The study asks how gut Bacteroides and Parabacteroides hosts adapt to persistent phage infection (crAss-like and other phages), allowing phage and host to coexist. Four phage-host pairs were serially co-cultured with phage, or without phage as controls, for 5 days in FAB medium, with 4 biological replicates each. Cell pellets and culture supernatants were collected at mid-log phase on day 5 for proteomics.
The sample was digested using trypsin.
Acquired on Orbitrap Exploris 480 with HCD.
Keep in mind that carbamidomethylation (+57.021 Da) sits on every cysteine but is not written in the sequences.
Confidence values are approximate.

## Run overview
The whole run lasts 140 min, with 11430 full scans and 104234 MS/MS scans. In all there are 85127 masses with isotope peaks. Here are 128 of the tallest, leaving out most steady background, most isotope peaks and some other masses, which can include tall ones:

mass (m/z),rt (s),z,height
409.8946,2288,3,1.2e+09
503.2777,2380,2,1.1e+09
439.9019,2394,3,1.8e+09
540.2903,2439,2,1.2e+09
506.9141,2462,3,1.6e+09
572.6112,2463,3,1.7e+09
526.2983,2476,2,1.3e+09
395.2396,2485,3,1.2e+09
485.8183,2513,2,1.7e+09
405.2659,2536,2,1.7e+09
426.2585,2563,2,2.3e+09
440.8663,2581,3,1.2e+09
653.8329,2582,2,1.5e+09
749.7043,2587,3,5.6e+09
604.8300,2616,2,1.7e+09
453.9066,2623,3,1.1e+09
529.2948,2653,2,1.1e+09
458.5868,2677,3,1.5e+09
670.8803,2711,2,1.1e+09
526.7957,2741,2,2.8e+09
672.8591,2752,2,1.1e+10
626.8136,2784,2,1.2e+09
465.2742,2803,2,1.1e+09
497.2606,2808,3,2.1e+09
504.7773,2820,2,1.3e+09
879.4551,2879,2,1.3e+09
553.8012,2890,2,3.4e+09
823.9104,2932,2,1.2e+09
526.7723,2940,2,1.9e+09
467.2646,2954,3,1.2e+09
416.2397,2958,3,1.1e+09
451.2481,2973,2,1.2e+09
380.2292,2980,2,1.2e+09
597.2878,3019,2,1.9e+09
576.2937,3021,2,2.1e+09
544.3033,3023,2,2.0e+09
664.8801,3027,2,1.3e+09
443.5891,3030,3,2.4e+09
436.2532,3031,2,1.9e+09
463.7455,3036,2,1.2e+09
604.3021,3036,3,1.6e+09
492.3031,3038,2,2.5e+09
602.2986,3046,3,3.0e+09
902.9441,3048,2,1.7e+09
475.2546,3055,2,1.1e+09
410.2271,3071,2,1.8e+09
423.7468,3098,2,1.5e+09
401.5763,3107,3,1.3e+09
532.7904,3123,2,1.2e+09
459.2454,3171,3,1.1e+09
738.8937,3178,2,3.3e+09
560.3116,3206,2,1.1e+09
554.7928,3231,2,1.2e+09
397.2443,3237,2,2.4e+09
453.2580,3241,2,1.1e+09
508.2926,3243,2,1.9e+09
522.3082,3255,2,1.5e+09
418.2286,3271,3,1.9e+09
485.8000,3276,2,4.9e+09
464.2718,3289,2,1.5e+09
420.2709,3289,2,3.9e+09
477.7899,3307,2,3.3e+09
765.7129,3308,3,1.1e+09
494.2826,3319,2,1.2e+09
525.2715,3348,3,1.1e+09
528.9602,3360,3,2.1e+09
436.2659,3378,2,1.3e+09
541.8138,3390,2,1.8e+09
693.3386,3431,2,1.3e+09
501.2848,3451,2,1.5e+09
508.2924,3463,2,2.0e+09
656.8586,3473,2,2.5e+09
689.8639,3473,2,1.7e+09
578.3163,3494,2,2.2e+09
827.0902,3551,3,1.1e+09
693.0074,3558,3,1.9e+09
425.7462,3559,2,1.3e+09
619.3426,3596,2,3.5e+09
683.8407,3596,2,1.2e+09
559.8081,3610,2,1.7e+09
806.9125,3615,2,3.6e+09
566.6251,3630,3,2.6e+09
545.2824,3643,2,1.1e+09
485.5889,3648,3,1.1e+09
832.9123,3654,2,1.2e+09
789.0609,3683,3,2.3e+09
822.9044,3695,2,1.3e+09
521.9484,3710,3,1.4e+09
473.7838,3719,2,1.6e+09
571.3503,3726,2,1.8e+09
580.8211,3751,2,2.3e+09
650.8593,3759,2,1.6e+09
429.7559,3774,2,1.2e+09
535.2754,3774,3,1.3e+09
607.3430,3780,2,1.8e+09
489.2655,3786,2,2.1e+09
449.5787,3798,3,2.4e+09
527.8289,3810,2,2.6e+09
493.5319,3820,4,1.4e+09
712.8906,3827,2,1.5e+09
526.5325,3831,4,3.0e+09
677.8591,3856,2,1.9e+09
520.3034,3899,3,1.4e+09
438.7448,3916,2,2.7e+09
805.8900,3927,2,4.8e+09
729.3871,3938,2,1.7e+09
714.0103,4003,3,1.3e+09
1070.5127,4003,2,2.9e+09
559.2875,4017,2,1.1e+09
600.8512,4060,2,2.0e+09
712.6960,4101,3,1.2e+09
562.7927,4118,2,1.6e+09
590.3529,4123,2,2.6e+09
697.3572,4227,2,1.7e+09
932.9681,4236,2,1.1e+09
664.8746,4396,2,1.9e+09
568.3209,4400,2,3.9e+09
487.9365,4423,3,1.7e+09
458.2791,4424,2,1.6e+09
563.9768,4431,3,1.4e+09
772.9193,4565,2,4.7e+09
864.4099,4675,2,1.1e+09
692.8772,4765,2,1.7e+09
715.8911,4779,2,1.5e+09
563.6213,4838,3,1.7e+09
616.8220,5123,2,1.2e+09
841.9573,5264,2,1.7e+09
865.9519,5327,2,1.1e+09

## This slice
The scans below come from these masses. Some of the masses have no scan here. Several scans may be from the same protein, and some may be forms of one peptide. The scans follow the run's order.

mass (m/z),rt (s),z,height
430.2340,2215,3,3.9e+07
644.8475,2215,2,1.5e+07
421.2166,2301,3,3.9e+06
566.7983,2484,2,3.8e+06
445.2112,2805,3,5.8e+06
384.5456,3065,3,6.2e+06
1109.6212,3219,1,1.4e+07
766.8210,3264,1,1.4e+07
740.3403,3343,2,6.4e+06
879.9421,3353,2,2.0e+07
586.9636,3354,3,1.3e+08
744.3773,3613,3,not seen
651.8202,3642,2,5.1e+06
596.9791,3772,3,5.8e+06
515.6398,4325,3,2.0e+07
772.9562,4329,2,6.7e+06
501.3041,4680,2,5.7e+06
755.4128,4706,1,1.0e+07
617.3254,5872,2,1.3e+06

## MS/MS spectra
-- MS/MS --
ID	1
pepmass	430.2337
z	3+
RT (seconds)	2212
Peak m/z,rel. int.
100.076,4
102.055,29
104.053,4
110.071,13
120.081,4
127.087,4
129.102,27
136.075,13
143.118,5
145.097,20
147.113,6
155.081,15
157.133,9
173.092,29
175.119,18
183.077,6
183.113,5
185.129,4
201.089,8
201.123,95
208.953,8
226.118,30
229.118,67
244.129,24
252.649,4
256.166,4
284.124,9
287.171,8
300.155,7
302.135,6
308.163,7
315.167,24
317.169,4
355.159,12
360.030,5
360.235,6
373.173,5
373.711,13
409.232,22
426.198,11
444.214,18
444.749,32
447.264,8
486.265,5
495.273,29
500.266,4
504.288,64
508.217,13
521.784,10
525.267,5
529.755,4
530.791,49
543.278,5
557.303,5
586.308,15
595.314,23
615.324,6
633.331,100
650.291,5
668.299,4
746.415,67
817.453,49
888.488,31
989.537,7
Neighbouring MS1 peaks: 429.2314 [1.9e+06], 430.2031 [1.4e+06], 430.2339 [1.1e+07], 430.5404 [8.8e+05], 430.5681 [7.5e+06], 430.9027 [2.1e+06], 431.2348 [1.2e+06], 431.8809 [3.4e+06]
Explained peaks: {"102.055": "Imm-E", "145.097": "internal AT-CO", "155.081": "internal AT-H2O", "157.133": "internal AI-CO", "173.092": "internal AT", "175.119": "y1", "183.077": "internal EA-H2O", "185.129": "internal AI", "201.089": "internal EA", "201.123": "a2", "226.118": "internal ATA-H2O", "229.118": "b2", "244.129": "internal ATA", "252.649": "y5(2+)", "256.166": "internal AAI", "284.124": "internal EAT-H2O", "300.155": "b3", "302.135": "internal EAT", "308.163": "y6-H2O(2+)", "315.167": "internal ATAA", "317.169": "y6(2+)", "360.235": "y3", "373.173": "internal EATA", "373.711": "y7(2+)", "409.232": "y8(2+)", "444.749": "y9(2+)", "447.264": "y4", "486.265": "y10-H2O(2+)", "495.273": "y10(2+)", "504.288": "y5", "521.784": "y11-H2O(2+)", "525.267": "b6-H2O", "530.791": "y11(2+)", "543.278": "b6", "586.308": "y12-H2O(2+)", "595.314": "y12(2+)", "615.324": "y6-H2O", "633.331": "y6", "746.415": "y7", "817.453": "y8", "888.488": "y9", "989.537": "y10"}
Top hit: VEATAAIEGSGKR (0.99)
Source protein: ATP synthase gamma chain (atpG, A0AAQ0LN59, Bacteroides intestinalis)

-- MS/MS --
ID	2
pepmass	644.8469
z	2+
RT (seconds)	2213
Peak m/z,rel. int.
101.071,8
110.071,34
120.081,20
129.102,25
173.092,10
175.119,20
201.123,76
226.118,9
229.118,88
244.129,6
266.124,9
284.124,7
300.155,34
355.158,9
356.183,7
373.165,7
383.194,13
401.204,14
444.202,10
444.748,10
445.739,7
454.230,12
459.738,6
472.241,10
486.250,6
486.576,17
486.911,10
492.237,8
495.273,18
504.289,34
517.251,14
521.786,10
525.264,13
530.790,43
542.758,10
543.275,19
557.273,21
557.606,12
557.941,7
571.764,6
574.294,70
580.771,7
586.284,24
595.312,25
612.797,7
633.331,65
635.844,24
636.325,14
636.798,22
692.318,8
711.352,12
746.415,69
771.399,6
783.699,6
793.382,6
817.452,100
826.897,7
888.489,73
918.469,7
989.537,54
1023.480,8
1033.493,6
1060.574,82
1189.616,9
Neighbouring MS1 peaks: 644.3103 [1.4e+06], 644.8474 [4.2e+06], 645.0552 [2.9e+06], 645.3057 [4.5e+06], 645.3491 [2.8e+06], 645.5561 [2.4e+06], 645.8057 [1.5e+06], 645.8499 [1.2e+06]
The same neutral mass as scan 1, at another charge and at about the same time. The peaks in common include scan 1's y7, y8, y9, y9(2+), y10, y10(2+), y11(2+) and y12(2+).
Explained peaks: {"173.092": "internal AT", "175.119": "y1", "201.123": "a2", "226.118": "internal ATA-H2O", "229.118": "b2", "244.129": "internal ATA", "300.155": "b3", "383.194": "b4-H2O", "401.204": "b4", "444.748": "y9(2+)", "454.230": "b5-H2O", "472.241": "b5", "495.273": "y10(2+)", "504.289": "y5", "521.786": "y11-H2O(2+)", "525.264": "b6-H2O", "530.790": "y11(2+)", "543.275": "b6", "595.312": "y12(2+)", "633.331": "y6", "635.844": "p-H2O(2+)", "746.415": "y7", "817.452": "y8", "888.489": "y9", "989.537": "y10", "1060.574": "y11", "1189.616": "y12"}
Top hit: VEATAAIEGSGKR (0.99)
Source protein: ATP synthase gamma chain (atpG, A0AAQ0LN59, Bacteroides intestinalis)

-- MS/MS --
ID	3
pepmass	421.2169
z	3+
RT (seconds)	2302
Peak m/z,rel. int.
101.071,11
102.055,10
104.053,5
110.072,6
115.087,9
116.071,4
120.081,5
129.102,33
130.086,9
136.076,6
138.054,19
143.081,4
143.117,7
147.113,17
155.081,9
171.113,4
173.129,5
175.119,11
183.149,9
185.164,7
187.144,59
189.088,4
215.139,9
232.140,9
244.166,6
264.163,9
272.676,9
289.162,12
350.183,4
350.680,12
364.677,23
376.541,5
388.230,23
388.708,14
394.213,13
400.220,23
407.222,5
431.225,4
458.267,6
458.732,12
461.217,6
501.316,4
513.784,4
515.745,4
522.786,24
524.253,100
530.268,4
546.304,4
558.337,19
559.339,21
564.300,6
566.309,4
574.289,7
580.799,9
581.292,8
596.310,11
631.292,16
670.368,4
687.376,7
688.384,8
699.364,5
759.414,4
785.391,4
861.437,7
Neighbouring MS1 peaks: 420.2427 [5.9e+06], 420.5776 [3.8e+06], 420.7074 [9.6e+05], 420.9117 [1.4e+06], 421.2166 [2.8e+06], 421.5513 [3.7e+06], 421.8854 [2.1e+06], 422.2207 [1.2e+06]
Explained peaks: {"102.055": "Imm-E", "104.053": "Imm-M", "175.119": "y1", "187.144": "a2", "215.139": "b2", "232.140": "y2", "394.213": "b7(2+)", "458.732": "y8(2+)", "515.745": "b9(2+)", "524.253": "y9(2+)", "580.799": "y10(2+)"}
Top hit: TIMEGVRNEGR (0.80); alternatively something else (0.20)
Source protein: ATP-dependent Clp protease ATP-binding subunit ClpA (clpA, A0A6N2XIF1, Bacteroides intestinalis), if the peptide is right
Likely interfering peptide: KKESVEGLVNR, 3+, precursor 420.24. Ions: y2 289.162, y3 388.230, y4 501.316, y5 558.337, y6 687.376

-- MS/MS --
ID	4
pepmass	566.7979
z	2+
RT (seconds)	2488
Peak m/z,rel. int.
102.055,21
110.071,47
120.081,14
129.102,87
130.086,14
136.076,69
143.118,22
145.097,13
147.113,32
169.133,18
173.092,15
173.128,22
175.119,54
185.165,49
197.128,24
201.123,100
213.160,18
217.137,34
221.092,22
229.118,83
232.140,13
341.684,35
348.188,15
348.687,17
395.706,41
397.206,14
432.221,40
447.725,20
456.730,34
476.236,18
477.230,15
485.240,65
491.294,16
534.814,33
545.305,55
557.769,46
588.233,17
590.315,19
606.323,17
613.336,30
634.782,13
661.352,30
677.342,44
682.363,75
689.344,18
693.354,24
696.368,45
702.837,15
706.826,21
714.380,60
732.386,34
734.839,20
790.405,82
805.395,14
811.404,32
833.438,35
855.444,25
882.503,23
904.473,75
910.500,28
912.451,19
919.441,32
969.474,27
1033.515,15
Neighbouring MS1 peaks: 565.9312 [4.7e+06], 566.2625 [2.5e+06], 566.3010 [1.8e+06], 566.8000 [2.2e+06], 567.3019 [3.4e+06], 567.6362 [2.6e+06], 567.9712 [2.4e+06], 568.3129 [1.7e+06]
Relative to scan 2, this peptide measures about 156.10 Da lighter. Recurring here: scan 2's b2. Moved by the same mass: that scan's y5 to 348.188 (y4 here), y6 to 477.230 (y5 here), y7 to 590.315 (y6 here), y8 to 661.352 (y7 here), y9 to 732.386 (y8 here).
Explained peaks: {"102.055": "Imm-E", "129.102": "y1-H2O", "130.086": "y1-NH3", "147.113": "y1", "201.123": "a2", "229.118": "b2", "348.188": "y4", "477.230": "y5", "590.315": "y6", "661.352": "y7", "714.380": "y8-H2O", "732.386": "y8", "833.438": "y9", "904.473": "y10", "1033.515": "y11"}
Top hit: VEATAAIEGSGK (0.99)
Source protein: ATP synthase gamma chain (atpG, A0AAQ0LN59, Bacteroides intestinalis)

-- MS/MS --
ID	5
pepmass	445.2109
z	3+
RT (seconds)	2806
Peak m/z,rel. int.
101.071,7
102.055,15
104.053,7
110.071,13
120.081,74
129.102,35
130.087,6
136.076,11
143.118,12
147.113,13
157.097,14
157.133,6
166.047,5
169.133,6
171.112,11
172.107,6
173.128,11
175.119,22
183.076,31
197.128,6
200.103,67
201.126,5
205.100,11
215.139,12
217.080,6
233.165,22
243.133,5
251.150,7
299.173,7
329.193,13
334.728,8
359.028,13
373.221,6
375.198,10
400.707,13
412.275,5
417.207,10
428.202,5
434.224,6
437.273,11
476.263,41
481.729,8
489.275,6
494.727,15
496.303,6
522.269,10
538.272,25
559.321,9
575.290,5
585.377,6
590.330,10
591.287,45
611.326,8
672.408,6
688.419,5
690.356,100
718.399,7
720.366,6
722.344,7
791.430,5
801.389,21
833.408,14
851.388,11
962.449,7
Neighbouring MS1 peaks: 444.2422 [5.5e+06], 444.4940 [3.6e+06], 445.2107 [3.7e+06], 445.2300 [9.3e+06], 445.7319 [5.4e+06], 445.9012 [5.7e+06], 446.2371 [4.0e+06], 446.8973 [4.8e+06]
Explained peaks: {"102.055": "Imm-E", "104.053": "Imm-M", "110.071": "Imm-H", "120.081": "Imm-F", "175.119": "y1", "205.100": "a2", "375.198": "y3", "494.727": "y8(2+)", "522.269": "y4", "722.344": "y6", "851.388": "y7"}
Top hit: TMIHEAEFAER (0.98)
Source protein: Mercuric reductase (merA_1, A0A6N2R5Y6, Bacteroides intestinalis)
Likely interfering peptide: AQVDFGPR, 2+, precursor 445.23. Ions: b2 200.103, b3 299.173, y3 329.193, y4 476.263, y5 591.287, y6 690.356

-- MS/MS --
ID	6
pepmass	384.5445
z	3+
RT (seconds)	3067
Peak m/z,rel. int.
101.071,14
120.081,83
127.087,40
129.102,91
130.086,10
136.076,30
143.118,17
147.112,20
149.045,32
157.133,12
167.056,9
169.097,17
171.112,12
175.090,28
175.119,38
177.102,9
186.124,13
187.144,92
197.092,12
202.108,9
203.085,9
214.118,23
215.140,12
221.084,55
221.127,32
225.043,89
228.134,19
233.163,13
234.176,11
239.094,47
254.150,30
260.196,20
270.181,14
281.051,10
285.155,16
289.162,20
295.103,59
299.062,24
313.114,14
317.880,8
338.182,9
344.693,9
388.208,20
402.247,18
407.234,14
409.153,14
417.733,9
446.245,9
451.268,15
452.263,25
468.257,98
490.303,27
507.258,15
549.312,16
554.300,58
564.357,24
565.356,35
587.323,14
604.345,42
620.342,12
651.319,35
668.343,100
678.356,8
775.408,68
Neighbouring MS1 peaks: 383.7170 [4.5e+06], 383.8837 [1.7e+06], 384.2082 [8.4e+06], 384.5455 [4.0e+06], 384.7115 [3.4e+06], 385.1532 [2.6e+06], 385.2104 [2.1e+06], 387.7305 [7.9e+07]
Explained peaks: {"120.081": "Imm-F", "175.119": "y1", "221.127": "a2", "289.162": "y2", "388.208": "y6(2+)", "402.247": "y3", "549.312": "y4", "678.356": "y5", "775.408": "y6"}
Top hit: TFKPEFINR (0.99)
Source protein: ATP-dependent Clp protease ATP-binding subunit ClpA (clpA, A0A6N2XIF1, Bacteroides intestinalis)

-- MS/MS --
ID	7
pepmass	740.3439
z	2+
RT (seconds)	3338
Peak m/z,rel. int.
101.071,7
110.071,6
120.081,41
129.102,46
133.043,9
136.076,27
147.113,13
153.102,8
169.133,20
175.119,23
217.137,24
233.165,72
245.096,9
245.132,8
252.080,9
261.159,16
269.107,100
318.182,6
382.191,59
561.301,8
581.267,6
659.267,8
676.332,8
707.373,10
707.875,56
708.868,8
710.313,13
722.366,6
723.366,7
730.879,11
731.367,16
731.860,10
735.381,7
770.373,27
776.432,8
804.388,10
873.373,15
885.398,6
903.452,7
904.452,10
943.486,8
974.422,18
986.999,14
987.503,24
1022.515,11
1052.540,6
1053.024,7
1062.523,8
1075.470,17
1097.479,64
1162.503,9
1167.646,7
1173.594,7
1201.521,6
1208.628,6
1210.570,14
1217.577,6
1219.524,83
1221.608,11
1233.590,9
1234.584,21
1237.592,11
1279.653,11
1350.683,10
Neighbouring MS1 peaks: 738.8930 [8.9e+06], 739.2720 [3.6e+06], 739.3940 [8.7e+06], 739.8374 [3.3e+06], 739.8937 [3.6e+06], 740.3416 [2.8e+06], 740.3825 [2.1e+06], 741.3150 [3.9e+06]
Explained peaks: {"120.081": "Imm-F", "136.076": "Imm-Y", "175.119": "y1", "233.165": "a2", "261.159": "b2", "318.182": "b3", "581.267": "y4", "710.313": "y5", "770.373": "b7", "873.373": "y6", "974.422": "y7", "1075.470": "y8", "1162.503": "y9", "1201.521": "y10-H2O", "1219.524": "y10"}
Top hit: FIGSTTYEEYNR (0.99)
Source protein: ATP-dependent Clp protease ATP-binding subunit ClpA (clpA, A0A6N2XIF1, Bacteroides intestinalis)

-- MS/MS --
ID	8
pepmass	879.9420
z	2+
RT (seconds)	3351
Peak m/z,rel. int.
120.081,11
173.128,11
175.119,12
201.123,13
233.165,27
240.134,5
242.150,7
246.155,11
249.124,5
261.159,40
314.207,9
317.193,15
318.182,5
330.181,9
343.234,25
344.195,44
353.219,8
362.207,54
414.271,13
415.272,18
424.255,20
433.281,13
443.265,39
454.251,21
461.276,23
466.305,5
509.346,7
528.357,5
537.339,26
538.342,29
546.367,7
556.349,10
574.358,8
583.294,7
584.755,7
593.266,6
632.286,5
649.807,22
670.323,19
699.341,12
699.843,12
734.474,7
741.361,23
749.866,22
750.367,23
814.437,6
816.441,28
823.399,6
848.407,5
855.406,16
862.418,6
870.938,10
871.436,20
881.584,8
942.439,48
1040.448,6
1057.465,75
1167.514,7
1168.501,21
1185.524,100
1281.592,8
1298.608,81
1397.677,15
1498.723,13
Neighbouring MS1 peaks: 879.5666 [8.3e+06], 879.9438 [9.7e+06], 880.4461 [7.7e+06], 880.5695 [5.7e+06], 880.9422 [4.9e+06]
Explained peaks: {"120.081": "Imm-F", "173.128": "internal TV-CO", "175.119": "y1", "201.123": "internal TV", "233.165": "a2", "242.150": "internal LQ", "246.155": "y2", "249.124": "internal FT", "261.159": "b2", "314.207": "internal TVL", "317.193": "y3", "344.195": "b3-H2O", "362.207": "b3", "433.281": "a4", "443.265": "b4-H2O", "454.251": "y4", "461.276": "b4", "546.367": "a5", "556.349": "b5-H2O", "574.358": "b5", "583.294": "y5", "584.755": "y11-NH3(2+)", "593.266": "y11(2+)", "649.807": "y12(2+)", "670.323": "y6", "699.341": "y13(2+)", "699.843": "y13(2+) M+1", "741.361": "y7", "749.866": "y14(2+)", "750.367": "y14(2+) M+1", "823.399": "y15(2+)", "855.406": "y8", "870.938": "p-H2O(2+)", "871.436": "p-NH3(2+)", "942.439": "y9", "1040.448": "y10-NH3", "1057.465": "y10", "1167.514": "y11-H2O", "1168.501": "y11-NH3", "1185.524": "y11", "1281.592": "y12-NH3", "1298.608": "y12", "1397.677": "y13", "1498.723": "y14"}
Top hit: LFTVLQDSNASEHAAR (0.99)
Source protein: ATP synthase gamma chain (atpG, A0AAQ0LN59, Bacteroides intestinalis)

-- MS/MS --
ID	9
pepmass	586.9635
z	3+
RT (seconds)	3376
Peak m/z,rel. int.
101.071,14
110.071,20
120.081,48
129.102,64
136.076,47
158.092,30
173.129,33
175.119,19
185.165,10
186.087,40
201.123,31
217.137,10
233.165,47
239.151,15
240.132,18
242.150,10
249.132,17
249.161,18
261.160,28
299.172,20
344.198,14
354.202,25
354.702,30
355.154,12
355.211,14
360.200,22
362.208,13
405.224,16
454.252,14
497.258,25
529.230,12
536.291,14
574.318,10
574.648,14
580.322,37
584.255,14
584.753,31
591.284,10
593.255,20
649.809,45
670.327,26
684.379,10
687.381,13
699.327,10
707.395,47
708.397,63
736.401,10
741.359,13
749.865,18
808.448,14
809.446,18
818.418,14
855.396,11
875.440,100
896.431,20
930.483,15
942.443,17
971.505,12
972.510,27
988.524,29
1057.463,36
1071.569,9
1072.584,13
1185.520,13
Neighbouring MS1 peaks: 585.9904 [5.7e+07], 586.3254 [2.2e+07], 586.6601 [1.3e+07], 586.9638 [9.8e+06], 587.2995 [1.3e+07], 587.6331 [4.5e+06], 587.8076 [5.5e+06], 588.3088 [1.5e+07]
The same neutral mass as scan 8, at another charge and at about the same time. Recurring here: that scan's y6, y7, y8, y9, y10, y11, y12(2+) and y14(2+).
Explained peaks: {"101.071": "Imm-Q", "110.071": "Imm-H", "120.081": "Imm-F", "158.092": "y1-NH3", "175.119": "y1", "233.165": "a2", "261.160": "b2", "344.198": "b3-H2O", "362.208": "b3", "454.252": "y4", "529.230": "y10(2+)", "584.255": "y11-H2O(2+)", "584.753": "y11-NH3(2+)", "649.809": "y12(2+)", "670.327": "y6", "741.359": "y7", "749.865": "y14(2+)", "855.396": "y8", "942.443": "y9", "1057.463": "y10", "1185.520": "y11"}
Top hit: LFTVLQDSNASEHAAR (0.99)
Source protein: ATP synthase gamma chain (atpG, A0AAQ0LN59, Bacteroides intestinalis)
Likely interfering peptide: NAIGMNEGLVR, 2+, precursor 587.30. Ions: b2 186.087, b3 299.172, y6 687.381, y7 818.418, y8 875.440, y9 988.524

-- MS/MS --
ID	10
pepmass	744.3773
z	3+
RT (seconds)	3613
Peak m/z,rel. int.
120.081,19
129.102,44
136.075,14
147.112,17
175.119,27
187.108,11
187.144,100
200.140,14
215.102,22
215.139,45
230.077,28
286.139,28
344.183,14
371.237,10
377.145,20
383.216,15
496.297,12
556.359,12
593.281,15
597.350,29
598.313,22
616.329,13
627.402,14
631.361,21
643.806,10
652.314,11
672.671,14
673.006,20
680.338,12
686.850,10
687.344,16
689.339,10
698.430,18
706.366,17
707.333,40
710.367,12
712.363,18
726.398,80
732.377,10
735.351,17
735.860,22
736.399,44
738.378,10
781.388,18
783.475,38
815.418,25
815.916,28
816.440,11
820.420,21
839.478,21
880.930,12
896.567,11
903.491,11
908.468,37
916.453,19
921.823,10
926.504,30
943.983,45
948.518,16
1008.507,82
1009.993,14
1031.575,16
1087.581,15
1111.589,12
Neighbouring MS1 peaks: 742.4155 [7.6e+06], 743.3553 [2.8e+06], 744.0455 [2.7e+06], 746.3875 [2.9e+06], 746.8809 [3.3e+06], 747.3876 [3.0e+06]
Explained peaks: {"175.119": "y1", "187.108": "a2", "215.102": "b2", "286.139": "b3", "344.183": "internal LET", "383.216": "y3", "496.297": "y4", "593.281": "b11-H2O(2+)", "597.350": "y5", "643.806": "b12-H2O(2+)", "672.671": "y18(3+)", "673.006": "y18(3+) M+1", "686.850": "y12(2+)", "712.363": "b7-NH3", "726.398": "y6", "815.418": "y14(2+)", "815.916": "y14(2+) M+1", "839.478": "y7", "880.930": "y15(2+)", "916.453": "y16(2+)", "926.504": "y8", "1008.507": "y18(2+)", "1111.589": "y10-NH3"}
Top hit: VDALAMKEEDTTSLETLHAR selected as M+1 (0.99)
Source protein: ATP-dependent Clp protease ATP-binding subunit ClpA (clpA, A0A6N2XIF1, Bacteroides intestinalis)

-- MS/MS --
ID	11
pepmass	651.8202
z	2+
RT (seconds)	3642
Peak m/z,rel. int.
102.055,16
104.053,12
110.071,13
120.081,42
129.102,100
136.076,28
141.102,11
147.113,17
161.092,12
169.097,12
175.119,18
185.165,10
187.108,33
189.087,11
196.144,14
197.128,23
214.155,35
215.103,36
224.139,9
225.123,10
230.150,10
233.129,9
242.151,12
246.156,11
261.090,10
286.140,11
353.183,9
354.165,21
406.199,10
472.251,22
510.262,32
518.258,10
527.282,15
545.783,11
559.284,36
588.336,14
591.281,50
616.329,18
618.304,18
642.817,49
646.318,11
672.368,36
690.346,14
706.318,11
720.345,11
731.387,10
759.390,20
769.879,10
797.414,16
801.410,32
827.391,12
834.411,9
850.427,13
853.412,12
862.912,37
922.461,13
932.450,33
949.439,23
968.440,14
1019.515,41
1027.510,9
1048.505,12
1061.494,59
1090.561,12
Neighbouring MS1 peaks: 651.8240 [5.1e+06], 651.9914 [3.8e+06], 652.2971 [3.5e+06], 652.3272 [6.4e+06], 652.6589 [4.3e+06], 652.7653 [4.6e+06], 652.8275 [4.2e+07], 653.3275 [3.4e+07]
Explained peaks: {"102.055": "Imm-E", "104.053": "Imm-M", "175.119": "y1", "214.155": "a2", "224.139": "b2-H2O", "225.123": "b2-NH3", "242.151": "b2", "246.156": "y2", "353.183": "b3-H2O", "354.165": "b3-NH3", "472.251": "y4", "559.284": "y5", "642.817": "p-H2O(2+)", "672.368": "y6", "801.410": "y7", "932.450": "y8", "1061.494": "y9"}
Top hit: QIEMELSPEAR (0.99)
Source protein: ATP-dependent Clp protease ATP-binding subunit ClpA (clpA, A0A6N2XIF1, Bacteroides intestinalis)
Likely interfering peptide: TSFDYVPEM(ox)AK, 2+, precursor 652.30. Ions: y1 147.113, b2 189.087, y5 591.281, y6 690.346, y7 853.412, y8 968.440

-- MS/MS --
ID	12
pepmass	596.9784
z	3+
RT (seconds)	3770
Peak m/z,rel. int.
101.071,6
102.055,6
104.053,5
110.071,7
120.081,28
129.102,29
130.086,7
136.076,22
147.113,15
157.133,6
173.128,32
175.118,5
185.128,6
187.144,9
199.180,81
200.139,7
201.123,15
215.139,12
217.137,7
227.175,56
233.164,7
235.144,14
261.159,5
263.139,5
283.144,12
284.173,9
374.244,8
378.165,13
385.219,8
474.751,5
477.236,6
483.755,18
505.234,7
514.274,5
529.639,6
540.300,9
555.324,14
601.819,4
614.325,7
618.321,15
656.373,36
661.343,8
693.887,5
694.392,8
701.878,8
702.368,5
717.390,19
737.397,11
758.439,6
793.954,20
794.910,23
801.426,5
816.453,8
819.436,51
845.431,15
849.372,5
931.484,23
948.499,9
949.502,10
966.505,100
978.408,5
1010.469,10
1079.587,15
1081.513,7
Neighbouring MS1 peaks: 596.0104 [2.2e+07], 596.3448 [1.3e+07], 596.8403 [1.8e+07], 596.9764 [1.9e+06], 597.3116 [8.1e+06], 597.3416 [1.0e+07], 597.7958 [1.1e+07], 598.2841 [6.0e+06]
Explained peaks: {"102.055": "Imm-E", "104.053": "Imm-M", "173.128": "a2", "175.118": "y1", "201.123": "b2", "601.819": "y10(2+)", "701.878": "y12(2+)", "737.397": "y13(2+)", "794.910": "y14(2+)", "845.431": "y15(2+)"}
Top hit: VTDASIINISSEPMRR (0.90)
Source protein: Mechanosensitive ion channel family protein (EAJ06_02790, A0A3E4KX71, Bacteroides intestinalis)
Likely interfering peptide: ILFYTGLTHK, 2+, precursor 596.84. Ions: y1 147.113, b2 227.175, y2 284.173, b3 374.244, y3 385.219, y5 555.324, y6 656.373, y7 819.436, y8 966.505, y9 1079.587

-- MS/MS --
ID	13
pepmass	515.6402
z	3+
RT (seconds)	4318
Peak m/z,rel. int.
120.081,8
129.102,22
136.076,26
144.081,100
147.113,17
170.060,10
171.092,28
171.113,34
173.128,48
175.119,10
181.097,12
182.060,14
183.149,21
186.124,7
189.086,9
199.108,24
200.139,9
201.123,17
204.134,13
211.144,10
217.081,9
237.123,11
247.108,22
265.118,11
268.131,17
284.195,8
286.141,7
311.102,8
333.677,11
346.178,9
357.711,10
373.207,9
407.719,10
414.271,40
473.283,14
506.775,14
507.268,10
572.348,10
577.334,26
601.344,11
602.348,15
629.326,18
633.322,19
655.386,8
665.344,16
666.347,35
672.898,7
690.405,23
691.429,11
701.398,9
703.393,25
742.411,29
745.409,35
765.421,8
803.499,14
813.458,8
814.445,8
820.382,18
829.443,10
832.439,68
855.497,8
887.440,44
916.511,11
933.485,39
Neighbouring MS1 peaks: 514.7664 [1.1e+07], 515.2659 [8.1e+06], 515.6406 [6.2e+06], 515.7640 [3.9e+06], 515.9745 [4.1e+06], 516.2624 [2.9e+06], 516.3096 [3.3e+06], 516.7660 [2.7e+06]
Explained peaks: {"129.102": "y1-H2O", "136.076": "Imm-Y", "147.113": "y1", "173.128": "a2", "186.124": "y2-H2O", "201.123": "b2", "204.134": "y2", "414.271": "y4", "577.334": "y5", "629.326": "b6", "672.898": "y12(2+)", "742.411": "b7", "803.499": "y7", "855.497": "b8"}
Top hit: SLGKENILIYPIGK (0.99)
Source protein: ATP synthase gamma chain (atpG, A0AAQ0LN59, Bacteroides intestinalis)

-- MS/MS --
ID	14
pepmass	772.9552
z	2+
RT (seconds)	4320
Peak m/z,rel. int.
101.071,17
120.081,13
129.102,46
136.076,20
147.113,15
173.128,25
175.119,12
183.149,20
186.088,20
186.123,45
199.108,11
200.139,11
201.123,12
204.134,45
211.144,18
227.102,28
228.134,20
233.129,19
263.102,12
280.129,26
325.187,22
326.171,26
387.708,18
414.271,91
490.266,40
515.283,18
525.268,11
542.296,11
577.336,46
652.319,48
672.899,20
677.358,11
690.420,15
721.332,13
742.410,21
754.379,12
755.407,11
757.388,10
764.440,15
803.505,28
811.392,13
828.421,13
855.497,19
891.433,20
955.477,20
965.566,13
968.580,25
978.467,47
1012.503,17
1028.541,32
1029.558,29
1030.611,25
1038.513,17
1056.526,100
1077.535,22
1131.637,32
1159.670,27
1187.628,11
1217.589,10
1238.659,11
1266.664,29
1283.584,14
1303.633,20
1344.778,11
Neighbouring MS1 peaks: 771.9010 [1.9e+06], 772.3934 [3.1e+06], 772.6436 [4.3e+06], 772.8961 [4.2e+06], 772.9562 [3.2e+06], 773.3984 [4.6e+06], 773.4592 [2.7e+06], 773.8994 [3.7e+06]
The same neutral mass as scan 13, in a different charge state and at about the same time. Recurring here: scan 13's b7, b8, y1, y2, y4, y5, y7 and y12(2+).
Explained peaks: {"129.102": "y1-H2O", "136.076": "Imm-Y", "147.113": "y1", "173.128": "a2", "186.123": "y2-H2O", "201.123": "b2", "204.134": "y2", "414.271": "y4", "515.283": "b5", "577.336": "y5", "672.899": "y12(2+)", "690.420": "y6", "742.410": "b7", "764.440": "p-NH3(2+)", "803.505": "y7", "855.497": "b8", "968.580": "b9", "1131.637": "b10", "1159.670": "y10", "1344.778": "y12"}
Top hit: SLGKENILIYPIGK (0.99)
Source protein: ATP synthase gamma chain (atpG, A0AAQ0LN59, Bacteroides intestinalis)
Likely interfering peptide: QVSNITNALSGQVAGVQTTSGNGQPGTGSTVR, 4+, precursor 772.39. Ions: y1 175.119, b2 228.134, b5 542.296, y7 677.358, b7 757.388, b8 828.421, b10 1028.541, y13 1217.589

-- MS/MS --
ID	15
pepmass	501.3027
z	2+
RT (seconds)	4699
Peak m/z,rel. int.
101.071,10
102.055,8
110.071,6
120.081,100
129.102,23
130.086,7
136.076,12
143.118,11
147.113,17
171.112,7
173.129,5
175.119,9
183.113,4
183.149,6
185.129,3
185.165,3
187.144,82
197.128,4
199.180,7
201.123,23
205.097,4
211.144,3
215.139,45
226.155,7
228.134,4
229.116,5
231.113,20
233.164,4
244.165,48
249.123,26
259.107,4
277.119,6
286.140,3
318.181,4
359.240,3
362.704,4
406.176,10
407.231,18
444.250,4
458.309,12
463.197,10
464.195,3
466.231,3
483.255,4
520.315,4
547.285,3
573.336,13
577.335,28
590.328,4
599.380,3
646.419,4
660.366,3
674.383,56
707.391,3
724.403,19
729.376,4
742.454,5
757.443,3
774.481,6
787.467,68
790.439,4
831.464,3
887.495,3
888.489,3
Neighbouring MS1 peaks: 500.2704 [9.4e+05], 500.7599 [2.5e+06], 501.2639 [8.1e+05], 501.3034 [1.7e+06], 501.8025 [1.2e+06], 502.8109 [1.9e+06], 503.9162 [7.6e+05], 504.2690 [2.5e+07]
Explained peaks: {"175.119": "y1", "187.144": "a2", "197.128": "b2-H2O", "215.139": "b2", "359.240": "y3", "458.309": "y4", "573.336": "y5", "674.383": "y6", "787.467": "y7"}
Top hit: TLITDVLAR (0.99)
Source protein: ATP-dependent Clp protease ATP-binding subunit ClpA (clpA, A0A6N2XIF1, Bacteroides intestinalis)
Likely interfering peptide: EFFGLYPK, 2+, precursor 500.76. Ions: y1 147.113, y2 244.165, b2 277.119, y3 407.231, y4 520.315, y5 577.335, y6 724.403

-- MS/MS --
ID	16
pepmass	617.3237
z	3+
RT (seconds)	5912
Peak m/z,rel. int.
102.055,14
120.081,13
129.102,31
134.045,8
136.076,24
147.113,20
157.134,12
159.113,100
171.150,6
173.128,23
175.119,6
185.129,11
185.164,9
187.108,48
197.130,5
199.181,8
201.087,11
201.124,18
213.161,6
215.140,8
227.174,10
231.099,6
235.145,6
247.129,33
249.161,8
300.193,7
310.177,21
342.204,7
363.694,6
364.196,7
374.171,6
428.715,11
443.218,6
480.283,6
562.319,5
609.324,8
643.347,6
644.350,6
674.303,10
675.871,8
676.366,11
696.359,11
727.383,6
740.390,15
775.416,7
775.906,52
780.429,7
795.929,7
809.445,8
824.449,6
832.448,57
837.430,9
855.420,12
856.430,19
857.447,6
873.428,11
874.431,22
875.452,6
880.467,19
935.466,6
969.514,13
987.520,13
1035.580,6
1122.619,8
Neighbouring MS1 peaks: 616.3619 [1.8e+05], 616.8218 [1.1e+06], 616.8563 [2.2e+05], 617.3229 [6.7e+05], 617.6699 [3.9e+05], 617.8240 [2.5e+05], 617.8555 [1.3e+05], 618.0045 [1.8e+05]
Explained peaks: nothing assigned
Top hit: unidentified

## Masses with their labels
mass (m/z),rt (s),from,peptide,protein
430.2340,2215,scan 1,VEATAAIEGSGKR,atpG
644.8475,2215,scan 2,VEATAAIEGSGKR,atpG
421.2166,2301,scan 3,TIMEGVRNEGR (uncertain),"clpA, if the peptide is right"
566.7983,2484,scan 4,VEATAAIEGSGK,atpG
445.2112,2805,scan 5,TMIHEAEFAER,Mercuric reductase (A0A6N2R5Y6)
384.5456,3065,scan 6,TFKPEFINR,clpA
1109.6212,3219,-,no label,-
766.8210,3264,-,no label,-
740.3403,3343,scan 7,FIGSTTYEEYNR,clpA
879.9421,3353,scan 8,LFTVLQDSNASEHAAR,atpG
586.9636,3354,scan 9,LFTVLQDSNASEHAAR,atpG
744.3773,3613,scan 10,VDALAMKEEDTTSLETLHAR selected as M+1,clpA
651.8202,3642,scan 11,QIEMELSPEAR,clpA
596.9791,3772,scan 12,VTDASIINISSEPMRR,Mechanosensitive ion channel family protein (A0A3E4KX71)
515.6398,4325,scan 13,SLGKENILIYPIGK,atpG
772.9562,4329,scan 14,SLGKENILIYPIGK,atpG
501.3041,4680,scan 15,TLITDVLAR,clpA
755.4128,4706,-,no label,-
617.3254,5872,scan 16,no label,-

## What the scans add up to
- Scans 1, 2, 4, 8, 9, 13 and 14: 4 peptides of ATP synthase gamma chain (atpG, A0AAQ0LN59, Bacteroides intestinalis). These scans cover residues 108-121, 197-209 and 237-252 of its 295 residues.
- Scans 6, 7, 10, 11 and 15: 5 peptides of ATP-dependent Clp protease ATP-binding subunit ClpA (clpA, A0A6N2XIF1, Bacteroides intestinalis). These scans cover residues 312-323, 418-426, 430-449, 630-638 and 672-682 of its 742 residues. Scan 3 may belong here too.